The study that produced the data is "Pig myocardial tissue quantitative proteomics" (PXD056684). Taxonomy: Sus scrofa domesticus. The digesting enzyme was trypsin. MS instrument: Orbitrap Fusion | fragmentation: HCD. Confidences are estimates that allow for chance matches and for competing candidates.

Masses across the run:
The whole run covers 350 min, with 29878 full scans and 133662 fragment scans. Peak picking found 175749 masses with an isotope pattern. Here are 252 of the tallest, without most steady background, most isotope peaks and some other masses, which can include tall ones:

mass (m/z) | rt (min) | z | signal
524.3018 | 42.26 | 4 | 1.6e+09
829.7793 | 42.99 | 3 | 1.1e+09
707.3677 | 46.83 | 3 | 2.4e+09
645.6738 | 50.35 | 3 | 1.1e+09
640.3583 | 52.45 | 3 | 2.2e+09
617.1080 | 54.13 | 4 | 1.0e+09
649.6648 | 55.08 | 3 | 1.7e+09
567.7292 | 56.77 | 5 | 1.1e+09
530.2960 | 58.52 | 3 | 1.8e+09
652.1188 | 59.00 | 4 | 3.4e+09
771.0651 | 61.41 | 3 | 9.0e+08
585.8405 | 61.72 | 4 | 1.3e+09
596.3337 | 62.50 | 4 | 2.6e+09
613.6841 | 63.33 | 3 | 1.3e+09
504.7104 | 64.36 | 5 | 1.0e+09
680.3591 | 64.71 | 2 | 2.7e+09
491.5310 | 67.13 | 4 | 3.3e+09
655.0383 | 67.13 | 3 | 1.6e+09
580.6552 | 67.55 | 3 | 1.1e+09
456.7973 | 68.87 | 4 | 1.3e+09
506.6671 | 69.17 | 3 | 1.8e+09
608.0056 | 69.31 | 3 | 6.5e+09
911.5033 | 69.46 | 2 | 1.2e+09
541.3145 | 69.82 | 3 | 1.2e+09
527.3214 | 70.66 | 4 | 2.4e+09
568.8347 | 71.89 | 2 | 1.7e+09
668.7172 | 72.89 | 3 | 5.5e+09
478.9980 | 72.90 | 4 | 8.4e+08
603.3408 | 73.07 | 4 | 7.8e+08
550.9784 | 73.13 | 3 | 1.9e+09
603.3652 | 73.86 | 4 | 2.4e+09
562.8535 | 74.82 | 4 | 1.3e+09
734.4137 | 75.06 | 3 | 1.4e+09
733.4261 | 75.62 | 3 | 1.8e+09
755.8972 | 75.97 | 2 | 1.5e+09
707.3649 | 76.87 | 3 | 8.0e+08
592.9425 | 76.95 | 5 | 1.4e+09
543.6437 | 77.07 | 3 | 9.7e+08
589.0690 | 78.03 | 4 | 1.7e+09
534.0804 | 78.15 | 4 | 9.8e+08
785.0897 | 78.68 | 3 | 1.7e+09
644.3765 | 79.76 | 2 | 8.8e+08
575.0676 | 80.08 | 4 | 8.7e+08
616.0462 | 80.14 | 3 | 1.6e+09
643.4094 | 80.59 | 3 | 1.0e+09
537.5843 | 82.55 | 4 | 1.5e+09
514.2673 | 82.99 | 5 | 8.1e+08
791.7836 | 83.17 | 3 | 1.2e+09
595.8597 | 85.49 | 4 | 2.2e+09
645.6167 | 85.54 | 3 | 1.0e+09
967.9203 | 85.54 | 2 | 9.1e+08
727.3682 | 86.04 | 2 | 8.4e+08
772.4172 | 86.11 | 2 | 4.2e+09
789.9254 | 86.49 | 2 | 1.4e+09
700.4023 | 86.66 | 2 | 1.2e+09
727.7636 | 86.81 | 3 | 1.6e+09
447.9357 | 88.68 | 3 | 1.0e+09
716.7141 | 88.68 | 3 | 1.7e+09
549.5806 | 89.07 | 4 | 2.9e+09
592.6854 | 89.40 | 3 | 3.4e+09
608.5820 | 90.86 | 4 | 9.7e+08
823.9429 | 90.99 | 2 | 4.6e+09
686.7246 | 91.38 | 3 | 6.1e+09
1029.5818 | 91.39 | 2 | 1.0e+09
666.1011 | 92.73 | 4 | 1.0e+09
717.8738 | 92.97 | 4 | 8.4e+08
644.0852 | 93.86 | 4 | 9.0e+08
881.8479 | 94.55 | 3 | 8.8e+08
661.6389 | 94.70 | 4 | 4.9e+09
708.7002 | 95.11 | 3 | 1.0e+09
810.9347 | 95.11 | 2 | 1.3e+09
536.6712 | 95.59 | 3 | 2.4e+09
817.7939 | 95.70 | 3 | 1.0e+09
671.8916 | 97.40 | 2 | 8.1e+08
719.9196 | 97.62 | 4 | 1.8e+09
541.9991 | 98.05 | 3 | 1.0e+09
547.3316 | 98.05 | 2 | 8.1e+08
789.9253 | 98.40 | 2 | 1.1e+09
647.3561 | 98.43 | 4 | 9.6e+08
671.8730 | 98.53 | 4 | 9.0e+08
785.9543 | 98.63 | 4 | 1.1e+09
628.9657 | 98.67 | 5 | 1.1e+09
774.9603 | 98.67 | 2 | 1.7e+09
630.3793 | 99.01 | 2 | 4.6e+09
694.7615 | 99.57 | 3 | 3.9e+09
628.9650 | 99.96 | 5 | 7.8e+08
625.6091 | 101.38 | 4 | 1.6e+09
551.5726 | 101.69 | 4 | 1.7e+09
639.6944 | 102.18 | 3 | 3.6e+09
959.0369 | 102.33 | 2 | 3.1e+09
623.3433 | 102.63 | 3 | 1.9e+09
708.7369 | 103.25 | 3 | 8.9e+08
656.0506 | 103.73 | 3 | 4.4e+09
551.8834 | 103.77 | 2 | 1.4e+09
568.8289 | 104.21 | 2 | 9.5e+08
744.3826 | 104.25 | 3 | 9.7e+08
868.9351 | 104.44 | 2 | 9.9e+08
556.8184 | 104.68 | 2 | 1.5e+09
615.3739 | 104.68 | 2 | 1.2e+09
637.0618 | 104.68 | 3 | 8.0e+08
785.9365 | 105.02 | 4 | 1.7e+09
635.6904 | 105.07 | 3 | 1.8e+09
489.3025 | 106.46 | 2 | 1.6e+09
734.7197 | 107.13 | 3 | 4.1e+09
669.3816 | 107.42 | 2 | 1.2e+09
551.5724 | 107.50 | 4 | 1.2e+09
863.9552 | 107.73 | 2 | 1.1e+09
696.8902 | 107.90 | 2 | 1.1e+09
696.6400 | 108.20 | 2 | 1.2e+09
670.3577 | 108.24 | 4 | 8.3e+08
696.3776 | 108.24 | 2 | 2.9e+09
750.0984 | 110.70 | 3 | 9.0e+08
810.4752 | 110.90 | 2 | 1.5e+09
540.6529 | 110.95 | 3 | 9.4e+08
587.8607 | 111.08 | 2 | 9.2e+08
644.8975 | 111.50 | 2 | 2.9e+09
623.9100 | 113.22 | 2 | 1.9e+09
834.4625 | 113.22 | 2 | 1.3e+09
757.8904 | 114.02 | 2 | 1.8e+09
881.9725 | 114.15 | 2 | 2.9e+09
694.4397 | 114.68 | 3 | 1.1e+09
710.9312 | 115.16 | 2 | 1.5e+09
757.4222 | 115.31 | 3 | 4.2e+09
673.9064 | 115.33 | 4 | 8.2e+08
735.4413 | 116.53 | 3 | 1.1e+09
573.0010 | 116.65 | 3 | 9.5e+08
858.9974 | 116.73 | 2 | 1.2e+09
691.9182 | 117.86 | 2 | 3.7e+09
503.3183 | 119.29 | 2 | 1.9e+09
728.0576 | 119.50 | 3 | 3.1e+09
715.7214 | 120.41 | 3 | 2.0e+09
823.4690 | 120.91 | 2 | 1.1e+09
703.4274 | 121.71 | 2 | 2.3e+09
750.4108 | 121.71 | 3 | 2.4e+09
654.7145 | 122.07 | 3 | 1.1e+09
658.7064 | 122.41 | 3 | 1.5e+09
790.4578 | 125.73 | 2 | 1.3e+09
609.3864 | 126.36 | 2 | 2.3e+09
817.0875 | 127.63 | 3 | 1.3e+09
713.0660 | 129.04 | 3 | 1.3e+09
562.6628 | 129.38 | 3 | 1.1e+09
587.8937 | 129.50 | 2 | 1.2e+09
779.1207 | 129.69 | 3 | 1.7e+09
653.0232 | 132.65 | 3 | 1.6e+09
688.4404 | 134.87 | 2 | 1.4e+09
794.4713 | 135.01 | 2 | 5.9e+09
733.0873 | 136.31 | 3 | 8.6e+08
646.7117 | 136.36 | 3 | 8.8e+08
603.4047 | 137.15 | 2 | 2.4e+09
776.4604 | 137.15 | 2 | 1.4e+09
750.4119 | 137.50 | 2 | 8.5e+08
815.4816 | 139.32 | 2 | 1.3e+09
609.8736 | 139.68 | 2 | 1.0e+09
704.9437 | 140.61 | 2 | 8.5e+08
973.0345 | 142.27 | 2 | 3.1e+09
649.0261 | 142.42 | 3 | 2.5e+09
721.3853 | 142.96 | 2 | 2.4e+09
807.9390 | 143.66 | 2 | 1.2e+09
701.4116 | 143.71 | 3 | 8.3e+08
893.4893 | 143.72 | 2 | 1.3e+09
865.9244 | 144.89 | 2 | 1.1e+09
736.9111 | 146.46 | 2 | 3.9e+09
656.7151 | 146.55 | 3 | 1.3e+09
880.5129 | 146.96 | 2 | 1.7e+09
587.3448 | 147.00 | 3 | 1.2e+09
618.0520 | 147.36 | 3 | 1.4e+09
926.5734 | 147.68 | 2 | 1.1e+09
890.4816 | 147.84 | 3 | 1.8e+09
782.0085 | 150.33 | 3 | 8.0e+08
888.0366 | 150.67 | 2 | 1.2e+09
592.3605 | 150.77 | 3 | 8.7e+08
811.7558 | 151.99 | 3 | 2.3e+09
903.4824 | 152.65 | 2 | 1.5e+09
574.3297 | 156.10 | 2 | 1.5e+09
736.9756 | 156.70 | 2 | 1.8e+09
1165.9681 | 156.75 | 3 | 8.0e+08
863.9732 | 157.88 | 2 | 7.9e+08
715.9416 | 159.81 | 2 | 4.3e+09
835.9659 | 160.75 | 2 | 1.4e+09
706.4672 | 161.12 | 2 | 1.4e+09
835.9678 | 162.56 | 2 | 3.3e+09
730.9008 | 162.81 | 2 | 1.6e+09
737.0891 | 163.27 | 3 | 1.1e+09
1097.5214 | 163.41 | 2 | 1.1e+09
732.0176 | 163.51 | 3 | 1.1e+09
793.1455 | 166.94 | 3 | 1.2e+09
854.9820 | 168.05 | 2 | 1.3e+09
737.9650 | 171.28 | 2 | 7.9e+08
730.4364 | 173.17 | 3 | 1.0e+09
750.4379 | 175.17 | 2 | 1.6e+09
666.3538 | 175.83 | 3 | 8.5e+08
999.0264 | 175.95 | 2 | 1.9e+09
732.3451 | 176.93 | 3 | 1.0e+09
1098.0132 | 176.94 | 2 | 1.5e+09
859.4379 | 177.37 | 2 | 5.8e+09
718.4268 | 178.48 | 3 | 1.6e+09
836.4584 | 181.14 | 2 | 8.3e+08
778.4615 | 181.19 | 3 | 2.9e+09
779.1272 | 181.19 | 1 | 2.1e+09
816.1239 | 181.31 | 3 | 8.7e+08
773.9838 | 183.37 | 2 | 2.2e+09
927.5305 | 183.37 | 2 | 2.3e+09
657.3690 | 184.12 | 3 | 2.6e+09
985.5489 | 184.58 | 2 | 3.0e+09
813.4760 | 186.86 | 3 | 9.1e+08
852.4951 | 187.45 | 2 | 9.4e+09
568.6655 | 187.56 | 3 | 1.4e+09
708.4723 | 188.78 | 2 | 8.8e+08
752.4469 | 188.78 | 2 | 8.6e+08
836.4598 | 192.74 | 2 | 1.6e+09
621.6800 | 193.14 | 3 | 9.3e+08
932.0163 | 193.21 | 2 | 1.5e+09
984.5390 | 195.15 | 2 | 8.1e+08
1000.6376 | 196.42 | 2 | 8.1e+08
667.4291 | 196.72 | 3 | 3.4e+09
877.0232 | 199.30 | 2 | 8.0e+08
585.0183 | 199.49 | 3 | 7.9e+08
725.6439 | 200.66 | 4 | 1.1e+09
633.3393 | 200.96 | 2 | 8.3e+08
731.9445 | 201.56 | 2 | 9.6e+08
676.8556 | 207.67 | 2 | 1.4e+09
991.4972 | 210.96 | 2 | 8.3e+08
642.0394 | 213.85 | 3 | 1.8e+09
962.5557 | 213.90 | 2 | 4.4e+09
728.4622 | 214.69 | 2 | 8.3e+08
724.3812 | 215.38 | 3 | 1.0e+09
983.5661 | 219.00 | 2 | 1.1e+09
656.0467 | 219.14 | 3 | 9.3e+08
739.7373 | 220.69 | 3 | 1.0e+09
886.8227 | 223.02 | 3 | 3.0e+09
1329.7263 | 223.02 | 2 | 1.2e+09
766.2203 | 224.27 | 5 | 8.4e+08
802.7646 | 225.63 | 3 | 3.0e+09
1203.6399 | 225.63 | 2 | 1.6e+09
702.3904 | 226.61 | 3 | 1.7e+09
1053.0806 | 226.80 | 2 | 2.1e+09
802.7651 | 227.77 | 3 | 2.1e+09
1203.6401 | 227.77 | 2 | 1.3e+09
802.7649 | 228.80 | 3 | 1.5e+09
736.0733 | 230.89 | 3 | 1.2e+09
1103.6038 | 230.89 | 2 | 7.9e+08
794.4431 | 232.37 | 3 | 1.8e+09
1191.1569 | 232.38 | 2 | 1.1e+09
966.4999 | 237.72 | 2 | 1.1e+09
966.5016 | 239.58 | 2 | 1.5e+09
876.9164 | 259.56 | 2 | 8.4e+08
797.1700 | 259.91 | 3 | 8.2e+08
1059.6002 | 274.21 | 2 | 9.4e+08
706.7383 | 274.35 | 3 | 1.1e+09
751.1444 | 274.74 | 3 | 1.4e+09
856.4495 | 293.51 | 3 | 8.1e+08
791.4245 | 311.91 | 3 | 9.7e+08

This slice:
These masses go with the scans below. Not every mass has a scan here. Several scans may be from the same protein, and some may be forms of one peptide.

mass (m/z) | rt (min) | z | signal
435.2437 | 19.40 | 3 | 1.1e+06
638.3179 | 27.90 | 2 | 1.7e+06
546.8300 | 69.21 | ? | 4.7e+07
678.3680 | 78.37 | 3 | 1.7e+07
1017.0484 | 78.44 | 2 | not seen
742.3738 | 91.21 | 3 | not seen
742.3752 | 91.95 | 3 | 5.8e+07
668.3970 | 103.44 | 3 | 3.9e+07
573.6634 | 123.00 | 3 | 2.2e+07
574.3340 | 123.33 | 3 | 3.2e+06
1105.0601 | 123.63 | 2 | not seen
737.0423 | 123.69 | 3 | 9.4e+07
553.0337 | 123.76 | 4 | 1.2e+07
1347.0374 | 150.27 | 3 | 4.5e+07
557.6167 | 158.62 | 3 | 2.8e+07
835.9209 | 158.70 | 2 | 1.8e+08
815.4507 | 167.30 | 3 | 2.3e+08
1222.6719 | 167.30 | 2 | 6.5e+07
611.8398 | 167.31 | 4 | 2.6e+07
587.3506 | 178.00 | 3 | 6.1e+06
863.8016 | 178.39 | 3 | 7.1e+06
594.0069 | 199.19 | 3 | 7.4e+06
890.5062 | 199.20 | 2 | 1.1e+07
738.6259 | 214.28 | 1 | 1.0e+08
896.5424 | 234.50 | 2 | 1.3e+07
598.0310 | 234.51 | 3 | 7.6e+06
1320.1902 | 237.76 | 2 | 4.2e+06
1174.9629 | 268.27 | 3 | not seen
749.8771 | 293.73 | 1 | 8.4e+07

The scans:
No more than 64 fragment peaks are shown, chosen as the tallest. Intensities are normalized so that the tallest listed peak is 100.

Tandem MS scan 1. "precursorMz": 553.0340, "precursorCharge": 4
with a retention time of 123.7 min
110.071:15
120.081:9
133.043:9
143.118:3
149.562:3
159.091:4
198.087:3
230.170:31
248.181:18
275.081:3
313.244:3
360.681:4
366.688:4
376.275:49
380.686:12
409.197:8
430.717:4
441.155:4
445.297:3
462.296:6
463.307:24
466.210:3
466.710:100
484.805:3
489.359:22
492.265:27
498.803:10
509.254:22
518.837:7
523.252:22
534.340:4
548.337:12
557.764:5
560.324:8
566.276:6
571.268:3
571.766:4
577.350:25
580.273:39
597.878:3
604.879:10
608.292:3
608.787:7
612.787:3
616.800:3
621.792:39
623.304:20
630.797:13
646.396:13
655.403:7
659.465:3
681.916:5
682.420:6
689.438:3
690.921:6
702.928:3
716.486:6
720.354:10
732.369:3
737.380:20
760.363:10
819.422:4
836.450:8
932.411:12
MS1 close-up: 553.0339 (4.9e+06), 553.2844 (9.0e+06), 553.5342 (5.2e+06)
Best hit: (+229.16)-FDMHGDINTIVC(+57.02)NSK(+229.16)
Estimated probability: 99%
From: Galectin-1 (LGALS1, Q49I35)
Explained peaks:
110.071  imm. H
120.081  imm. F
133.043  imm. C(cam)
230.170  whole tag
275.081  int(C(+57.02)N)
360.681  y4-NH3 2+
376.275  y1
380.686  b4 2+
409.197  b5 2+
441.155  int(DMHG)
445.297  y2-H2O
463.307  y2
466.710  b6 2+
492.265  b2
523.252  b7 2+
560.324  y3-NH3
571.268  b8-H2O 2+
571.766  b8-H2O 2+ 13C
577.350  y3
580.273  b8 2+
621.792  b9-H2O 2+
623.304  b3
630.797  b9 2+
720.354  y4-NH3
732.369  a4
737.380  y4
760.363  b4
819.422  y5-NH3
836.450  y5
932.411  b6

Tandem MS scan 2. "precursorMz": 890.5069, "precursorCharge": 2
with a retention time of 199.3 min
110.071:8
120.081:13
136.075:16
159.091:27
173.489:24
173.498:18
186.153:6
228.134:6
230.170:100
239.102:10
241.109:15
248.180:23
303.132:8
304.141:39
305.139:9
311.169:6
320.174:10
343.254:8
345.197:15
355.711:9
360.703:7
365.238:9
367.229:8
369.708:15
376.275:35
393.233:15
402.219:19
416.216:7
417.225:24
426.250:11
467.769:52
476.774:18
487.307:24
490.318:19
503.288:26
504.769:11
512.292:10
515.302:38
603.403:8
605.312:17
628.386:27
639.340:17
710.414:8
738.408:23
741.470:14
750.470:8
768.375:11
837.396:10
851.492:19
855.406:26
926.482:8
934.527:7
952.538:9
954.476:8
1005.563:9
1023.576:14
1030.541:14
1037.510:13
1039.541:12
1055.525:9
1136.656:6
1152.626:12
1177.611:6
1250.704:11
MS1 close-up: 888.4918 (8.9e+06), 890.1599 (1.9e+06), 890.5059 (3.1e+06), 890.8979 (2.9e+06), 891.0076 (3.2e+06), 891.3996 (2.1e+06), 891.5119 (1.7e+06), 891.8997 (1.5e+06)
Best hit: (+229.16)-DGIILC(+57.02)EFINK(+229.16)
Estimated probability: 99%
From: Calponin-1 (CNN1, Q08092)
Explained peaks:
120.081  imm. F
230.170  whole tag
345.197  b1
376.275  y1
402.219  b2
487.307  a3
490.318  y2
515.302  b3
603.403  y3
628.386  b4
741.470  b5
750.470  y4
1030.541  b7
1039.541  y6
1152.626  y7
1177.611  b8
Apparently also in the isolation window: (+229.16)-YPDYSVTWADDGY (2+), giving y2 239.102, b3 605.312, b4 768.375, b5 855.406, b6 954.476, b7 1055.525

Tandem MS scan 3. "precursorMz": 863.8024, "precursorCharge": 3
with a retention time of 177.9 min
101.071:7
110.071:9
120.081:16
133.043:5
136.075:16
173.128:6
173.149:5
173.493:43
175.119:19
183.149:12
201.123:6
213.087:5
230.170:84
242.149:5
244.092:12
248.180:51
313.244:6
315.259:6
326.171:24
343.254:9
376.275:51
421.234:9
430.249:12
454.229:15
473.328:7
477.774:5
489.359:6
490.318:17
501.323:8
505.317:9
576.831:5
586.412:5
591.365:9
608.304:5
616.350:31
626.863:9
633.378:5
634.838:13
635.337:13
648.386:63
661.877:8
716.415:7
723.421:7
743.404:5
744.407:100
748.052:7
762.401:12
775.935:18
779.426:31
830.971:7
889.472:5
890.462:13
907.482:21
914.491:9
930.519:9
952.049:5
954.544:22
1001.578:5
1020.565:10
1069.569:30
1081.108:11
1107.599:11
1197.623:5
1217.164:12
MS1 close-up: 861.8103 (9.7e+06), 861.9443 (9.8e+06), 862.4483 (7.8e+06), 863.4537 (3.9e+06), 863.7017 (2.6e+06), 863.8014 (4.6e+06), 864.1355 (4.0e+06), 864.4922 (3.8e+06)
Best hit: (+229.16)-LGTDQPLDQATISLQMGTNK(+229.16)
Estimated probability: 99%
From: Calponin-1 (CNN1, Q08092)
Explained peaks:
101.071  imm. Q
173.128  int(IS-CO)
201.123  int(IS)
230.170  whole tag
242.149  int(LQ)
244.092  int(DQ)
315.259  a1
326.171  int(PLD)
343.254  b1
376.275  y1
454.229  int(DQPL)
473.328  a3
490.318  y2
501.323  b3
591.365  y3
616.350  b4
648.386  y4
716.415  a5
744.407  b5
762.401  y5-NH3
779.426  y5
889.472  y6-H2O
890.462  y6-NH3
907.482  y6
914.491  y15-H2O 2+
954.544  b7
1020.565  y7
1069.569  b8
1107.599  y8
1197.623  b9

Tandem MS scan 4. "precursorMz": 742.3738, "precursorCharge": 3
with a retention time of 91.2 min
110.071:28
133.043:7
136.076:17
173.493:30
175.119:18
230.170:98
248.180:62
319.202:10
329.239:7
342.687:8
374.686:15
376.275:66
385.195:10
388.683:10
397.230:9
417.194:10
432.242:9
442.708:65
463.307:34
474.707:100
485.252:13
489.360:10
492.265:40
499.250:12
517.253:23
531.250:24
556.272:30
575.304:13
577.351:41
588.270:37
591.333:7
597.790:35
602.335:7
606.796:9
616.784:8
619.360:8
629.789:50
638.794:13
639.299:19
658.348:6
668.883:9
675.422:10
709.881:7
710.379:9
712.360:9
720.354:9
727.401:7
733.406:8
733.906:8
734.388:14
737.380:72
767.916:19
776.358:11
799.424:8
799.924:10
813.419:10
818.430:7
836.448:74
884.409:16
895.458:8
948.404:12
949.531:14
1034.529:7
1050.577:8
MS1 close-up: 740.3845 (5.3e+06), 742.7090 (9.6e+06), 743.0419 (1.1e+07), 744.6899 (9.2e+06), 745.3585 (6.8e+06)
Relative to scan 1, this peptide measures about 15.99 Da heavier. Recurring here: that scan's b2, y1, y2, y3, y4 and y5. Shifted by that mass, divided by the ion's charge: scan 1's b3 to 639.299, b4 to 776.358, b4 2+ to 388.683, b5 2+ to 417.194, b6 to 948.404.
Best hit: (+229.16)-FDM(+15.99)HGDINTIVC(+57.02)NSK(+229.16)
Estimated probability: 99%
From: Galectin-1 (LGALS1, Q49I35)
Explained peaks:
110.071  imm. H
133.043  imm. C(cam)
230.170  whole tag
376.275  y1
388.683  b4 2+
417.194  b5 2+
463.307  y2
474.707  b6 2+
492.265  b2
531.250  b7 2+
575.304  b3-CH4SO
577.351  y3
588.270  b8 2+
629.789  b9-H2O 2+
638.794  b9 2+
639.299  b3
712.360  b4-CH4SO
720.354  y4-NH3
737.380  y4
776.358  b4
836.448  y5
884.409  b6-CH4SO
948.404  b6
949.531  y6
1050.577  y7

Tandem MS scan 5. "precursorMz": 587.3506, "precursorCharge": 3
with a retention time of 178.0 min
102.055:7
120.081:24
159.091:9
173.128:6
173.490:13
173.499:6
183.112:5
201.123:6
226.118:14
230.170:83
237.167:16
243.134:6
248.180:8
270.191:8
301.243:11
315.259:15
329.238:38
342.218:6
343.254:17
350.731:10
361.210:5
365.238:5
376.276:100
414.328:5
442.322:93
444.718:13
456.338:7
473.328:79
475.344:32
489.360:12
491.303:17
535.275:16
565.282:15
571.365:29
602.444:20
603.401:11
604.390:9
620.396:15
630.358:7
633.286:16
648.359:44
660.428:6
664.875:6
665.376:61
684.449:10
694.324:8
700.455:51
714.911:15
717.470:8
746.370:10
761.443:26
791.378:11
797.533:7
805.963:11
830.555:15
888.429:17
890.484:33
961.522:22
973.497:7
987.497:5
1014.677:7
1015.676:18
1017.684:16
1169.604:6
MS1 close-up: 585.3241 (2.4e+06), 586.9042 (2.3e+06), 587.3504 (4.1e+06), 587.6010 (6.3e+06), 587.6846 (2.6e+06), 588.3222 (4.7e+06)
Best hit: (+229.16)-MSSILEAVPQVK(+229.16)
Estimated probability: 99%
From: GMP reductase (GMPR, A0A5G2QD15)
Explained peaks:
102.055  imm. E
230.170  whole tag
342.218  y4-NH3 2+
350.731  y4 2+
361.210  b1
376.276  y1
475.344  y2
491.303  y7-H2O 2+
535.275  b3
603.401  y3
648.359  b4
700.455  y4
761.443  b5
890.484  b6
961.522  b7

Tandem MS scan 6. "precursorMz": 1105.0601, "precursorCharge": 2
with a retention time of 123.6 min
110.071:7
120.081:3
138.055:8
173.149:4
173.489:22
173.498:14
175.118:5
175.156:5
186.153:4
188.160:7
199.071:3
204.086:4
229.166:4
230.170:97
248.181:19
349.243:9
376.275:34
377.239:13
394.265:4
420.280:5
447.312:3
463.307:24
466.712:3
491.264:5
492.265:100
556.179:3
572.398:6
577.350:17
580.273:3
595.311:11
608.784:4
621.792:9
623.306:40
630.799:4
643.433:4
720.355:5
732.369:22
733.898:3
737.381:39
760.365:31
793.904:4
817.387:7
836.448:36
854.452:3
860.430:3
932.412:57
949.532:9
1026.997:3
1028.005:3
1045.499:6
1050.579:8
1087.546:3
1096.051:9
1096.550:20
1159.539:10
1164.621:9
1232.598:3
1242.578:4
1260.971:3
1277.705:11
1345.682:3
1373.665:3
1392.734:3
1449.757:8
Same neutral mass as scan 1, in a different charge state and at about the same time. Shared peaks include that scan's b6, b8 2+, b9 2+, y1, y2, y3, y4 and y5.
Best hit: (+229.16)-FDMHGDINTIVC(+57.02)NSK(+229.16)
Estimated probability: 99%
From: Galectin-1 (LGALS1, Q49I35)
Explained peaks:
110.071  imm. H
120.081  imm. F
230.170  whole tag
349.243  a1
376.275  y1
377.239  b1
463.307  y2
492.265  b2
577.350  y3
580.273  b8 2+
595.311  a3
621.792  b9-H2O 2+
623.306  b3
630.799  b9 2+
720.355  y4-NH3
732.369  a4
737.381  y4
760.365  b4
793.904  y12 2+
817.387  b5
836.448  y5
932.412  b6
949.532  y6
1045.499  b7
1050.579  y7
1096.051  p-H2O 2+
1096.550  p-NH3 2+
1159.539  b8
1164.621  y8
1242.578  b9-H2O
1277.705  y9
1345.682  a10
1373.665  b10
1392.734  y10
1449.757  y11

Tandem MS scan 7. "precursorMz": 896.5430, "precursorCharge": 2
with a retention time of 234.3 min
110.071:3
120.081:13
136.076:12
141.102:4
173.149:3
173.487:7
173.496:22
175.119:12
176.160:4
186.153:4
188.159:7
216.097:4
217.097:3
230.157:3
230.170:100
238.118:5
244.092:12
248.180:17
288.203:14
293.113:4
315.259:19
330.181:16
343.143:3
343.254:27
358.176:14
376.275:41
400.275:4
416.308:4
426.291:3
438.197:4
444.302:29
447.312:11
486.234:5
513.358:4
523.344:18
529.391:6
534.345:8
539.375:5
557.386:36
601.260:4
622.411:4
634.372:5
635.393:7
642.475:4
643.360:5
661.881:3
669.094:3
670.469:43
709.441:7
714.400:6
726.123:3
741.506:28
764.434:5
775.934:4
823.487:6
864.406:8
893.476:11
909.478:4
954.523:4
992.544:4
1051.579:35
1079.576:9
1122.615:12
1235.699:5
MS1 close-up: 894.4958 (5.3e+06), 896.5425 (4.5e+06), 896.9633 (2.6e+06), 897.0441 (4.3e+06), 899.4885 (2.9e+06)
Best hit: (+229.16)-LTLLAPMNSVFK(+229.16)
Estimated probability: 99%
From: Transforming growth factor-beta-induced protein ig-h3 (TGFBI, O11780)
Explained peaks:
120.081  imm. F
230.170  whole tag
315.259  a1
343.143  int(PMN)
343.254  b1
376.275  y1
416.308  a2
426.291  b2-H2O
444.302  b2
523.344  y2
529.391  a3
539.375  b3-H2O
557.386  b3
622.411  y3
642.475  a4
670.469  b4
709.441  y4
741.506  b5
823.487  y5
954.523  y6
1051.579  y7
1122.615  y8
1235.699  y9

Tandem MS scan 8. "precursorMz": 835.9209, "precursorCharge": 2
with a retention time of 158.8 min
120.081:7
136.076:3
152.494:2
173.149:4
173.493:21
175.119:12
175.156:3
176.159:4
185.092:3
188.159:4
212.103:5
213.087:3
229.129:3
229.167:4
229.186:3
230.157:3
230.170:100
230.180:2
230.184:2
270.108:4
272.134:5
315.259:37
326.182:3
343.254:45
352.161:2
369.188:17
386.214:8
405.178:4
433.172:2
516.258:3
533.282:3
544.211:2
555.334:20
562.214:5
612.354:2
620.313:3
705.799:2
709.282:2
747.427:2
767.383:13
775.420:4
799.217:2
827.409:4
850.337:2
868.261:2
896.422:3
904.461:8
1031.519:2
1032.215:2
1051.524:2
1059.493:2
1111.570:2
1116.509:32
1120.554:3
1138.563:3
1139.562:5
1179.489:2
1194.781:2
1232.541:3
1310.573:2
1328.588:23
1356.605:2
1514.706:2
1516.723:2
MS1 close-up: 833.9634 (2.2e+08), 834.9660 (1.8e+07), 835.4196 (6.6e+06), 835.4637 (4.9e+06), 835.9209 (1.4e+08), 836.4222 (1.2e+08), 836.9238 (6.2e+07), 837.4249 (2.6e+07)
Best hit: (+229.16)-LPDGYEFSFPNR
Estimated probability: 99%
From: Galectin-1 (LGALS1, Q49I35)
Explained peaks:
120.081  imm. F
136.076  imm. Y
175.119  y1
185.092  int(PD-CO)
212.103  int(PN)
213.087  int(PD)
230.170  whole tag
270.108  int(PDG)
272.134  y2-NH3
315.259  a1
343.254  b1
369.188  y3-NH3
386.214  y3
433.172  int(PDGY)
516.258  y4-NH3
533.282  y4
555.334  b3
562.214  int(PDGYE)
612.354  b4
620.313  y5
709.282  int(PDGYEF)
747.427  a5
767.383  y6
775.420  b5
827.409  p-NH3 2+
896.422  y7
904.461  b6
1051.524  b7
1059.493  y8
1116.509  y9
1120.554  b8-H2O
1138.563  b8
1310.573  y11-H2O
1328.588  y11

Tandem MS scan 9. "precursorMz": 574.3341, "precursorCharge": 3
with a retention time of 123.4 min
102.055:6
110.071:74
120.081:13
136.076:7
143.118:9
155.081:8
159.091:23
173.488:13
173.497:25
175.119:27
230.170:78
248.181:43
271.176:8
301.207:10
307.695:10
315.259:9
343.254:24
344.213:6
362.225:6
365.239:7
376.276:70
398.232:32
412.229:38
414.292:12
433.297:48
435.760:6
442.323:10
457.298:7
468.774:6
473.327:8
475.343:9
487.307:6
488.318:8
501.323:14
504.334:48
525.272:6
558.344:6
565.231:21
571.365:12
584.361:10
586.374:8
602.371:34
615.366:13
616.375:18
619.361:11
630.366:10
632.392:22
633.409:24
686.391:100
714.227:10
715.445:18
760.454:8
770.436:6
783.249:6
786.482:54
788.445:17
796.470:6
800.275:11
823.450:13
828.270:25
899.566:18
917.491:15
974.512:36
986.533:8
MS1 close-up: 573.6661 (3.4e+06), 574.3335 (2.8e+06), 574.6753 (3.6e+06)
Best hit: (+229.16)-LASTWEGIQAGK(+229.16) via the M+2 peak
Estimated probability: 99%
From: Transaldolase (TALDO1, Q29593)
Explained peaks:
102.055  imm. E
159.091  imm. W
230.170  whole tag
315.259  a1
343.254  b1
376.276  y1
414.292  b2
433.297  y2
473.327  a3
487.307  y3-NH3
501.323  b3
504.334  y3
584.361  b4-H2O
602.371  b4
615.366  y4-NH3
616.375  y4-NH3 13C
632.392  y4
760.454  a5
770.436  b5-H2O
788.445  b5
917.491  b6
974.512  b7

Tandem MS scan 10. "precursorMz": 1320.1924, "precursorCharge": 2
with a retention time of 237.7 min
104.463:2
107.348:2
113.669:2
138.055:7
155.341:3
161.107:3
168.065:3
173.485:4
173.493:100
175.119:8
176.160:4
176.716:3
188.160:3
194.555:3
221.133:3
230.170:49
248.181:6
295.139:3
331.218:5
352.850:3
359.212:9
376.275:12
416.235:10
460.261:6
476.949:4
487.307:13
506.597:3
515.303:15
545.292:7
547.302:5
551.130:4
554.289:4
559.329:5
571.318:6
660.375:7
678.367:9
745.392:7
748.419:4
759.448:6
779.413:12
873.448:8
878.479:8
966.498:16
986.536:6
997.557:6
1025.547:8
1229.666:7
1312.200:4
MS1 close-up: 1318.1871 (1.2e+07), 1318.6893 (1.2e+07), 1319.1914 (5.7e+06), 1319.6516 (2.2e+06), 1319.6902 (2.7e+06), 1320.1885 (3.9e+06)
Best hit: (+229.16)-EGVYTVFAPTNEAFQALPLGER via the M+1 peak
Estimated probability: 90%
From: Transforming growth factor-beta-induced protein ig-h3 (TGFBI, O11780)
Explained peaks:
175.119  y1
230.170  whole tag
331.218  a1
359.212  b1
416.235  b2
487.307  a3
515.303  b3
554.289  y5-NH3
571.318  y5
678.367  b4
779.413  b5
878.479  b6
997.557  a7
1025.547  b7

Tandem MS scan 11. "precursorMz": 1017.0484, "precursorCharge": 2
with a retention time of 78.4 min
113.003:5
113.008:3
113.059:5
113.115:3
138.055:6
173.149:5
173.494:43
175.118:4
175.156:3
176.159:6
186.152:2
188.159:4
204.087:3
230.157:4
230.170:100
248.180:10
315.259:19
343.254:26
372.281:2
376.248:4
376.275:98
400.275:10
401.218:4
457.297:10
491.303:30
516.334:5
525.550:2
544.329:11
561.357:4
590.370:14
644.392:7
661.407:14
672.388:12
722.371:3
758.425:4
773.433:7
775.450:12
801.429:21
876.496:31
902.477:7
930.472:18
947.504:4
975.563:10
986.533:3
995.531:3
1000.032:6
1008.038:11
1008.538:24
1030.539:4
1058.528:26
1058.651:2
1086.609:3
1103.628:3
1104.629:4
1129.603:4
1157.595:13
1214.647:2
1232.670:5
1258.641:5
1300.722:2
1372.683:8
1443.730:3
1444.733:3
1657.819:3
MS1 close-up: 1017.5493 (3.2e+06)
Best hit: (+229.16)-LGGSQEEQVTNAVDK(+229.16)
Estimated probability: 99%
From: Transaldolase (TALDO1, Q29593)
Explained peaks:
230.170  whole tag
315.259  a1
343.254  b1
372.281  a2
376.275  y1
400.275  b2
457.297  b3
491.303  y2
516.334  a4
544.329  b4
590.370  y3
644.392  a5
661.407  y4
672.388  b5
758.425  y5-NH3
773.433  a6
775.450  y5
801.429  b6
876.496  y6
902.477  a7
930.472  b7
975.563  y7
1008.038  p-H2O 2+
1008.538  p-NH3 2+
1030.539  a8
1058.528  b8
1103.628  y8
1104.629  y8 13C
1129.603  a9
1157.595  b9
1214.647  y9-H2O
1232.670  y9
1258.641  b10
1372.683  b11
1443.730  b12
1444.733  b12 13C
1657.819  b14

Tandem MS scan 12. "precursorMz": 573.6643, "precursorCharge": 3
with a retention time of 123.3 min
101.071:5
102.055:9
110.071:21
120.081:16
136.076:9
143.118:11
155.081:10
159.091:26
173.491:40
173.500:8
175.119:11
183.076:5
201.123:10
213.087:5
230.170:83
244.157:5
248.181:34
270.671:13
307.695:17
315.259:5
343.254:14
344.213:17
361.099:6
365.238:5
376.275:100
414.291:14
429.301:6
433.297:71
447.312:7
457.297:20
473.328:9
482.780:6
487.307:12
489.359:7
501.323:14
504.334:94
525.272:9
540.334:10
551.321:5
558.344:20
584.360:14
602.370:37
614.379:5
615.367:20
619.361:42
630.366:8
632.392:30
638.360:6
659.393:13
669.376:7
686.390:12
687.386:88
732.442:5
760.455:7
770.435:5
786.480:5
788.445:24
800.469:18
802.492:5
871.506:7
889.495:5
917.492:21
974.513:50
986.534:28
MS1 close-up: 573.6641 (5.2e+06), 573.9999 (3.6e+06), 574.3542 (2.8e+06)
Best hit: (+229.16)-LASTWEGIQAGK(+229.16)
Estimated probability: 99%
From: Transaldolase (TALDO1, Q29593)
Explained peaks:
101.071  imm. Q
102.055  imm. E
159.091  imm. W
230.170  whole tag
244.157  y3-NH3 2+
315.259  a1
343.254  b1
376.275  y1
414.291  b2
433.297  y2
473.328  a3
487.307  y3-NH3
501.323  b3
504.334  y3
584.360  b4-H2O
602.370  b4
614.379  y4-H2O
615.367  y4-NH3
632.392  y4
760.455  a5
770.435  b5-H2O
788.445  b5
802.492  y6
889.495  a6
917.492  b6
974.513  b7

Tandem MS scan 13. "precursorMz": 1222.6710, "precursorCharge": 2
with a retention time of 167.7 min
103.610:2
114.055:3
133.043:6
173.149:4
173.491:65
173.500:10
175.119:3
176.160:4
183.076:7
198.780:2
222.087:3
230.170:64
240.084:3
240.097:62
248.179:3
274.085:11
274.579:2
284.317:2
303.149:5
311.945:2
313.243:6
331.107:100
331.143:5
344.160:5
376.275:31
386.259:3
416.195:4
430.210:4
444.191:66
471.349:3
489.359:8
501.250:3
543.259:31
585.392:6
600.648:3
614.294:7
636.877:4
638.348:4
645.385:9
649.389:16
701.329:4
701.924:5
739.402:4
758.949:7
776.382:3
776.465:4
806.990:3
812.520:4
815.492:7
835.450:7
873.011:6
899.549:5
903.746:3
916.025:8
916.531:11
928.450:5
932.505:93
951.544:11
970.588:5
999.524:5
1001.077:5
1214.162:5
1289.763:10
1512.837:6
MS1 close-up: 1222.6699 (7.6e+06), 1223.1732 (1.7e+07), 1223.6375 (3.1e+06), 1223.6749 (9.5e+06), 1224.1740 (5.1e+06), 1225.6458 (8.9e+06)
Best hit: (+42.01)-AC(+57.02)GLVASNLNLK(+229.16)PGEC(+57.02)LK(+229.16)
Estimated probability: 99%
From: Galectin-1 (LGALS1, Q49I35)
Explained peaks:
114.055  b1
133.043  imm. C(cam)
230.170  whole tag
274.085  b2
331.107  b3
331.143  int(C(+57.02)GL)
376.275  y1
416.195  a4
430.210  int(C(+57.02)GLV)
444.191  b4
471.349  y2-H2O
489.359  y2
543.259  b5
585.392  int(NLK(+229.16))
614.294  b6
649.389  y3
701.329  b7
758.949  y9 2+
815.492  y10 2+
835.450  y5
916.025  y12 2+
916.531  y12 2+ 13C
928.450  b9
932.505  y6
951.544  y13 2+
1001.077  y14 2+
1214.162  p-NH3 2+
1289.763  y7
1512.837  b12

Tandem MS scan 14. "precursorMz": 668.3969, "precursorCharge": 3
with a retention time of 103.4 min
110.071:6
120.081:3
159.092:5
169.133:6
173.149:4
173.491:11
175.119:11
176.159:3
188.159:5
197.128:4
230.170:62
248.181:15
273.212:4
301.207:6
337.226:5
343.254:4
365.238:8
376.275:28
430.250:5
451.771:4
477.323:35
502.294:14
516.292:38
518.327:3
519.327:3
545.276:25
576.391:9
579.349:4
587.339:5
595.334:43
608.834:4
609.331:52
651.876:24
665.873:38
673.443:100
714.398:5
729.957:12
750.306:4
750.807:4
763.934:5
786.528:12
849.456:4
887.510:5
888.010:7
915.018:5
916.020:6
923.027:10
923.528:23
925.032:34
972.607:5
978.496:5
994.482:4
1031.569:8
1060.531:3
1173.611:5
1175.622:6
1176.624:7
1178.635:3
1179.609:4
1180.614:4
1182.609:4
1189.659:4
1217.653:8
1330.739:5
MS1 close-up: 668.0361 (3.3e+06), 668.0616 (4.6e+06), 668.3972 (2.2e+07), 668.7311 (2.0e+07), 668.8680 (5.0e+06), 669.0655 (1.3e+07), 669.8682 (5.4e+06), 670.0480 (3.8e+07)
Best hit: (+229.16)-AEDK(+229.16)EWLPVTK(+229.16)
Estimated probability: 99%
From: Small ribosomal subunit protein uS5 (RPS2, A0A8D0NC99)
Explained peaks:
159.092  imm. W
169.133  int(PV-CO)
197.128  int(PV)
230.170  whole tag
273.212  a1
301.207  b1
337.226  y4 2+
376.275  y1
430.250  b2
451.771  b4 2+
477.323  y2
516.292  b5 2+
545.276  b3
576.391  y3
609.331  b6 2+
665.873  b7 2+
673.443  y4
714.398  b8 2+
729.957  y8 2+
763.934  b9 2+
786.528  y5
972.607  y6
1031.569  b5
1189.659  a6
1217.653  b6
1330.739  b7

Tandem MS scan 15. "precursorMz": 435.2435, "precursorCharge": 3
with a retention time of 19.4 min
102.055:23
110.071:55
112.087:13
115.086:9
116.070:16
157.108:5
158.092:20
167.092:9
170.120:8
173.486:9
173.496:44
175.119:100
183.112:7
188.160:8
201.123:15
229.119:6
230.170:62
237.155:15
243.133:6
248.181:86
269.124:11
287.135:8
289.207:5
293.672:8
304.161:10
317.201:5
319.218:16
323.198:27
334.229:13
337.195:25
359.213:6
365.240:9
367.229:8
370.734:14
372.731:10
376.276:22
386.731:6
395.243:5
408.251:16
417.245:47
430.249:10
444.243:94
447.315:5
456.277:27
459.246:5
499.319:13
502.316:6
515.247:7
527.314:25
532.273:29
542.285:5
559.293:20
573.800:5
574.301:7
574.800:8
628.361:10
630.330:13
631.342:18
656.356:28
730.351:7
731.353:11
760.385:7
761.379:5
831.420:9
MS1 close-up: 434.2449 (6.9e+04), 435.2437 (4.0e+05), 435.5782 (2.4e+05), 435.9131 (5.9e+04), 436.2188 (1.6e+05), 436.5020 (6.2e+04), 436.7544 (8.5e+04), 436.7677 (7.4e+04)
Best hit: (+229.16)-SRAEVDLER
Estimated probability: 99%
From: GMP reductase (GMPR, A0A5G2QD15)
Explained peaks:
102.055  imm. E
112.087  imm. R-NH3
157.108  y1-H2O
158.092  y1-NH3
175.119  y1
201.123  int(EV-CO)
229.119  int(EV)
230.170  whole tag
237.155  b2 2+
243.133  int(LE)
287.135  y2-NH3
289.207  a1
304.161  y2
317.201  b1
337.195  b4 2+
386.731  b5 2+
417.245  y3
444.243  b6 2+
456.277  b2-NH3
515.247  y4-NH3
527.314  b3-NH3
532.273  y4
631.342  y5
656.356  b4-NH3
760.385  y6
831.420  y7

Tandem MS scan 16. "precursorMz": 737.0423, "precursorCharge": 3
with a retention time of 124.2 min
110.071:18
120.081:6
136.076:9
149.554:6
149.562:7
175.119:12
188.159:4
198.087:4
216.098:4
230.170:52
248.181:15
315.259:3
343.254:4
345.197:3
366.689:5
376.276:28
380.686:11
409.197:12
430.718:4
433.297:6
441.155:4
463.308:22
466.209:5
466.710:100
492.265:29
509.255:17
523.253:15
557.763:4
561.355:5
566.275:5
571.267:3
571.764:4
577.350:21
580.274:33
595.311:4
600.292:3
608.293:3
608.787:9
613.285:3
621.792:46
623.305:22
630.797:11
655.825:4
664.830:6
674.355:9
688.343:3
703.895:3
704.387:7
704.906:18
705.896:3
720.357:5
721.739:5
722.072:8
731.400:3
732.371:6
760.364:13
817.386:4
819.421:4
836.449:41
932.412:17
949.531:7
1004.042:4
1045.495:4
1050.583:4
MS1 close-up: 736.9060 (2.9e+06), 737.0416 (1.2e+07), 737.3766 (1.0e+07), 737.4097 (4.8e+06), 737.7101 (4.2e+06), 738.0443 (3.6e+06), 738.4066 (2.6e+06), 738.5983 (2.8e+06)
Same neutral mass as scan 6, at another charge. Shared peaks include scan 6's b8 2+, b9 2+, y1, y2, y3, y5, y6 and y7.
Best hit: (+229.16)-FDMHGDINTIVC(+57.02)NSK(+229.16)
Estimated probability: 99%
From: Galectin-1 (LGALS1, Q49I35)
Explained peaks:
110.071  imm. H
120.081  imm. F
198.087  int(NT-H2O)
216.098  int(NT)
230.170  whole tag
376.276  y1
380.686  b4 2+
409.197  b5 2+
441.155  int(DMHG)
463.308  y2
466.710  b6 2+
492.265  b2
523.253  b7 2+
571.267  b8-H2O 2+
571.764  b8-NH3 2+
577.350  y3
580.274  b8 2+
595.311  a3
621.792  b9-H2O 2+
623.305  b3
630.797  b9 2+
720.357  y4-NH3
732.371  a4
760.364  b4
817.386  b5
819.421  y5-NH3
836.449  y5
932.412  b6
949.531  y6
1045.495  b7
1050.583  y7

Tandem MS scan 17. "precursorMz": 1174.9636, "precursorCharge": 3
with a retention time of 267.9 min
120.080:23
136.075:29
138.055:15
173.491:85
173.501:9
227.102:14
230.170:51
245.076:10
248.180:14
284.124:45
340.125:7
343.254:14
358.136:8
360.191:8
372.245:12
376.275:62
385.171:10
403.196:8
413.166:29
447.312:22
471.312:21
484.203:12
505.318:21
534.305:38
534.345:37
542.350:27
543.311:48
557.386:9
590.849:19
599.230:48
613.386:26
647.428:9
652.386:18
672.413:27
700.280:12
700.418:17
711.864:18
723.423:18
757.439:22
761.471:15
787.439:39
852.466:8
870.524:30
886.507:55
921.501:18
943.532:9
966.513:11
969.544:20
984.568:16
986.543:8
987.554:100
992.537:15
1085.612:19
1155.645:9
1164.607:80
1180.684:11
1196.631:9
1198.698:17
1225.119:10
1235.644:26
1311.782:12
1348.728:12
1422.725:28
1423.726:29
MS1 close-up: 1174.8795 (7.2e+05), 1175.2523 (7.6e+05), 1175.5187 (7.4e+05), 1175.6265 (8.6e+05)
Best hit: (+229.16)-AAVAASGLNTLLEGDGQYTLLAPTNEAFEK(+229.16)
Estimated probability: 99%
From: a variant or close relative of Transforming growth factor-beta-induced protein ig-h3 (TGFBI, O11780)
Explained peaks:
120.080  imm. F
136.075  imm. Y
230.170  whole tag
358.136  int(GDGQ)
372.245  b2
376.275  y1
471.312  b3
505.318  y2
542.350  b4
613.386  b5
652.386  y3
700.418  b6
723.423  y4
757.439  b7
852.466  y5
870.524  b8
966.513  y6
984.568  b9
1085.612  b10
1164.607  y8
1180.684  b11-H2O
1198.698  b11
1235.644  y9
1311.782  b12
1348.728  y10

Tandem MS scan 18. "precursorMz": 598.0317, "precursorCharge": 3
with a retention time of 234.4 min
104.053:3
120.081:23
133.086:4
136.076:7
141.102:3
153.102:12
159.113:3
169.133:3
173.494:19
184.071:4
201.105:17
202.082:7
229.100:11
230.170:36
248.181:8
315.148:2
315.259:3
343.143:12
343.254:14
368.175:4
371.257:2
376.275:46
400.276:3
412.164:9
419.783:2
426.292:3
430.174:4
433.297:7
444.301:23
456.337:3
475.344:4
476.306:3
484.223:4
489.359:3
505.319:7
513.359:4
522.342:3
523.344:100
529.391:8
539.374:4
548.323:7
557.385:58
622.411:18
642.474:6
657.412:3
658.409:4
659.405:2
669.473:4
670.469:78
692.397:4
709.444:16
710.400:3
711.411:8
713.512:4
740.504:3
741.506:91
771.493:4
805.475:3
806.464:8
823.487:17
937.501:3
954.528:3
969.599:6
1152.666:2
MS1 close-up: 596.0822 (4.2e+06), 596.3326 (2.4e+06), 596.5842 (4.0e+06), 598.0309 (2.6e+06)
Same neutral mass as scan 7, at another charge and at about the same time. Shared peaks include that scan's b4, b5, y1, y2, y3, y4, y5 and y6.
Best hit: (+229.16)-LTLLAPMNSVFK(+229.16)
Estimated probability: 99%
From: Transforming growth factor-beta-induced protein ig-h3 (TGFBI, O11780)
Explained peaks:
104.053  imm. M
120.081  imm. F
184.071  int(NS-H2O)
201.105  int(PM-CO)
202.082  int(NS)
229.100  int(PM)
230.170  whole tag
315.259  a1
343.143  int(PMN)
343.254  b1
376.275  y1
426.292  b2-H2O
430.174  int(PMNS)
444.301  b2
523.344  y2
529.391  a3
539.374  b3-H2O
557.385  b3
622.411  y3
642.474  a4
670.469  b4
709.444  y4
713.512  a5
741.506  b5
805.475  y5-H2O
806.464  y5-NH3
823.487  y5
937.501  y6-NH3
954.528  y6
969.599  b7
1152.666  b9-H2O

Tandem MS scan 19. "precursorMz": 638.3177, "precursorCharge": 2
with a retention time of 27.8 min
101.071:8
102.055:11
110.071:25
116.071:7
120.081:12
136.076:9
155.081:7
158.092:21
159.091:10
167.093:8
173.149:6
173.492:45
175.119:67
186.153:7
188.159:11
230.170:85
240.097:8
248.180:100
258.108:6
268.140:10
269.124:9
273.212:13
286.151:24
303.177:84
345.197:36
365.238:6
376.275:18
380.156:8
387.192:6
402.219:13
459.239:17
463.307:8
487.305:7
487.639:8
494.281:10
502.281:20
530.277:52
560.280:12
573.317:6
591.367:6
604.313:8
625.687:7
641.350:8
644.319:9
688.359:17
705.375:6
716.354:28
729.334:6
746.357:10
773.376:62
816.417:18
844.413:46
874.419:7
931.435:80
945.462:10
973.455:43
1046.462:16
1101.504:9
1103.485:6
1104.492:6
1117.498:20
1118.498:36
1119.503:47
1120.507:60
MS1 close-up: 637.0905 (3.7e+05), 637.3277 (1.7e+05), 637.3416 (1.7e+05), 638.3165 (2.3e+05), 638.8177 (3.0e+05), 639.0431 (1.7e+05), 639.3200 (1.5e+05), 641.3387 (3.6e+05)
Best hit: (+229.16)-DGGAWGAEQR
Estimated probability: 99%
From: Galectin-1 (LGALS1, Q49I35)
Explained peaks:
101.071  imm. Q
102.055  imm. E
158.092  y1-NH3
159.091  imm. W
175.119  y1
230.170  whole tag
240.097  int(EQ-H2O)
258.108  int(EQ)
286.151  y2-NH3
303.177  y2
345.197  b1
402.219  b2
459.239  b3
502.281  a4
530.277  b4
560.280  y5
688.359  a5
716.354  b5
729.334  y6-NH3
746.357  y6
773.376  b6
816.417  a7
844.413  b7
874.419  y8
931.435  y9
945.462  a8
973.455  b8

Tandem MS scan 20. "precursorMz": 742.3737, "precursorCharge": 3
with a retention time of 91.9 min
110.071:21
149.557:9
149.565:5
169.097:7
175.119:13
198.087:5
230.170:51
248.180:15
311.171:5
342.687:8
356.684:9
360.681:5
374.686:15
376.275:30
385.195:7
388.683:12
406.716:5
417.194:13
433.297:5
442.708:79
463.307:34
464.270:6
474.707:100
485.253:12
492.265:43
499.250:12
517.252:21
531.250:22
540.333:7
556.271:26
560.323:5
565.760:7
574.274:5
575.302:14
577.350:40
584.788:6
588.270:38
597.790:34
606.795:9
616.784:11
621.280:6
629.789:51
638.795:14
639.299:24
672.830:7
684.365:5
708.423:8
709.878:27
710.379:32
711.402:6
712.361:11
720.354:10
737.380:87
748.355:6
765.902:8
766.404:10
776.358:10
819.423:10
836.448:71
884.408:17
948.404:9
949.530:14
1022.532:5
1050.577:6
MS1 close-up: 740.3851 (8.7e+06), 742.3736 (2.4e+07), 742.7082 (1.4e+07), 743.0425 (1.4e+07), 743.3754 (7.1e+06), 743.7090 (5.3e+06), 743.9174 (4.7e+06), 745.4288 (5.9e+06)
Same precursor as scan 4. Shared peaks include scan 4's b9 2+, y1, y2, y3, y4, y5, y6 and y7.
Best hit: (+229.16)-FDM(+15.99)HGDINTIVC(+57.02)NSK(+229.16)
Estimated probability: 99%
From: Galectin-1 (LGALS1, Q49I35)
Explained peaks:
110.071  imm. H
230.170  whole tag
360.681  y4-NH3 2+
376.275  y1
388.683  b4 2+
417.194  b5 2+
463.307  y2
464.270  a2
474.707  b6 2+
492.265  b2
531.250  b7 2+
560.323  y3-NH3
575.302  b3-CH4SO
577.350  y3
588.270  b8 2+
629.789  b9-H2O 2+
638.795  b9 2+
639.299  b3
712.361  b4-CH4SO
720.354  y4-NH3
737.380  y4
776.358  b4
819.423  y5-NH3
836.448  y5
884.408  b6-CH4SO
948.404  b6
949.530  y6
1050.577  y7

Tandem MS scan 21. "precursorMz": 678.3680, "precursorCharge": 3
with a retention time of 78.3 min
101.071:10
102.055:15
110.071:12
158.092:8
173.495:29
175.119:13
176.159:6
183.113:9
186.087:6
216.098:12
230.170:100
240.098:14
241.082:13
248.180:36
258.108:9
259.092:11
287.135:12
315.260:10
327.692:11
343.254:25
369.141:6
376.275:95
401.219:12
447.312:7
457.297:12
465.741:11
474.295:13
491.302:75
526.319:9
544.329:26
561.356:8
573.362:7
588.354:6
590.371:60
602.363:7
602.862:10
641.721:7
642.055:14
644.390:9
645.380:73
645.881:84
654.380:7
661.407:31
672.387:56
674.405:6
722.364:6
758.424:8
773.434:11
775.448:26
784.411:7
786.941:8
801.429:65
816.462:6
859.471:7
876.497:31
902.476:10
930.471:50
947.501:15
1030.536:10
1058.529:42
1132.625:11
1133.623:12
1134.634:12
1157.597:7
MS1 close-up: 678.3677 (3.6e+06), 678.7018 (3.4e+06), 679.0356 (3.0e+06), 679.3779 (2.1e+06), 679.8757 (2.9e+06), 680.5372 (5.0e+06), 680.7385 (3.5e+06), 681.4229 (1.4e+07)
The same neutral mass as scan 11, at another charge and at about the same time. The peaks in common include that scan's b8, b9, y1, y2, y3, y4, y5 and y6.
Best hit: (+229.16)-LGGSQEEQVTNAVDK(+229.16)
Estimated probability: 99%
From: Transaldolase (TALDO1, Q29593)
Explained peaks:
101.071  imm. Q
102.055  imm. E
158.092  int(NA-CO)
186.087  int(NA)
216.098  int(SQ)
230.170  whole tag
240.098  int(QE-H2O)
241.082  int(EE-H2O)
258.108  int(QE)
259.092  int(EE)
287.135  int(TNA)
315.260  a1
343.254  b1
376.275  y1
457.297  b3
491.302  y2
526.319  b4-H2O
544.329  b4
590.371  y3
644.390  a5
654.380  b5-H2O
661.407  y4
672.387  b5
758.424  y5-NH3
773.434  a6
775.448  y5
801.429  b6
859.471  y6-NH3
876.497  y6
902.476  a7
930.471  b7
1030.536  a8
1058.529  b8
1157.597  b9

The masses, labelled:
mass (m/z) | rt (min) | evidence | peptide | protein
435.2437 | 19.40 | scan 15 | (+229.16)-SRAEVDLER | GMPR
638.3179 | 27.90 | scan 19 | (+229.16)-DGGAWGAEQR | LGALS1
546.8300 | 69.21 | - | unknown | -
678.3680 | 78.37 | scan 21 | (+229.16)-LGGSQEEQVTNAVDK(+229.16) | TALDO1
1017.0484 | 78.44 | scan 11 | (+229.16)-LGGSQEEQVTNAVDK(+229.16) | TALDO1
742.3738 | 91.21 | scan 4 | (+229.16)-FDM(+15.99)HGDINTIVC(+57.02)NSK(+229.16) | LGALS1
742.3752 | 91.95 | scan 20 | (+229.16)-FDM(+15.99)HGDINTIVC(+57.02)NSK(+229.16) | LGALS1
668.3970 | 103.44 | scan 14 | (+229.16)-AEDK(+229.16)EWLPVTK(+229.16) | RPS2
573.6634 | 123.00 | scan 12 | (+229.16)-LASTWEGIQAGK(+229.16) | TALDO1
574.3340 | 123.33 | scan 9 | (+229.16)-LASTWEGIQAGK(+229.16) via the M+2 peak | TALDO1
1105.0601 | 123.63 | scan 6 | (+229.16)-FDMHGDINTIVC(+57.02)NSK(+229.16) | LGALS1
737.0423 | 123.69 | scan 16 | (+229.16)-FDMHGDINTIVC(+57.02)NSK(+229.16) | LGALS1
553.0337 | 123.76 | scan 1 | (+229.16)-FDMHGDINTIVC(+57.02)NSK(+229.16) | LGALS1
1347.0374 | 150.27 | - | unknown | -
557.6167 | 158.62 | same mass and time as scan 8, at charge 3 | (+229.16)-LPDGYEFSFPNR | LGALS1
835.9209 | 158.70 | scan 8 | (+229.16)-LPDGYEFSFPNR | LGALS1
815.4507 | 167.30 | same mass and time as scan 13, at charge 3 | (+42.01)-AC(+57.02)GLVASNLNLK(+229.16)PGEC(+57.02)LK(+229.16) | LGALS1
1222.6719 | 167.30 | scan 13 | (+42.01)-AC(+57.02)GLVASNLNLK(+229.16)PGEC(+57.02)LK(+229.16) | LGALS1
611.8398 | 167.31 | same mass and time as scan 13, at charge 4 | (+42.01)-AC(+57.02)GLVASNLNLK(+229.16)PGEC(+57.02)LK(+229.16) | LGALS1
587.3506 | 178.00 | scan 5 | (+229.16)-MSSILEAVPQVK(+229.16) | GMPR
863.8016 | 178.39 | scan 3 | (+229.16)-LGTDQPLDQATISLQMGTNK(+229.16) | CNN1
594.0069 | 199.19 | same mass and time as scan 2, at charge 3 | (+229.16)-DGIILC(+57.02)EFINK(+229.16) | CNN1
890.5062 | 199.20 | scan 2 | (+229.16)-DGIILC(+57.02)EFINK(+229.16) | CNN1
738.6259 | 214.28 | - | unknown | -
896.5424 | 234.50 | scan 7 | (+229.16)-LTLLAPMNSVFK(+229.16) | TGFBI
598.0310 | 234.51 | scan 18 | (+229.16)-LTLLAPMNSVFK(+229.16) | TGFBI
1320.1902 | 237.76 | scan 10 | (+229.16)-EGVYTVFAPTNEAFQALPLGER via the M+1 peak | TGFBI
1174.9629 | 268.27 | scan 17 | (+229.16)-AAVAASGLNTLLEGDGQYTLLAPTNEAFEK(+229.16) | a variant or close relative of TGFBI
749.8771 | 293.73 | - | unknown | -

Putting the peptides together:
- Scans 1, 4, 6, 8, 13, 16, 19 and 20: 4 peptides of Galectin-1 (LGALS1, Q49I35). These scans cover residues 2-19, 50-74 and 101-112 of its 135 residues.
- Scans 2 and 3: 2 peptides of Calponin-1 (CNN1, Q08092). These scans cover residues 56-66 and 193-212 of its 297 residues.
- Scans 5 and 15: 2 peptides of GMP reductase (GMPR, A0A5G2QD15). These scans cover residues 26-34 and 113-124 of its 497 residues.
- Scans 7, 10, 17 and 18: 3 peptides of Transforming growth factor-beta-induced protein ig-h3 (TGFBI, O11780) or of its close relatives.
- Scans 9, 11, 12 and 21: 2 peptides of Transaldolase (TALDO1, Q29593). These scans cover residues 72-86 and 143-154 of its 337 residues.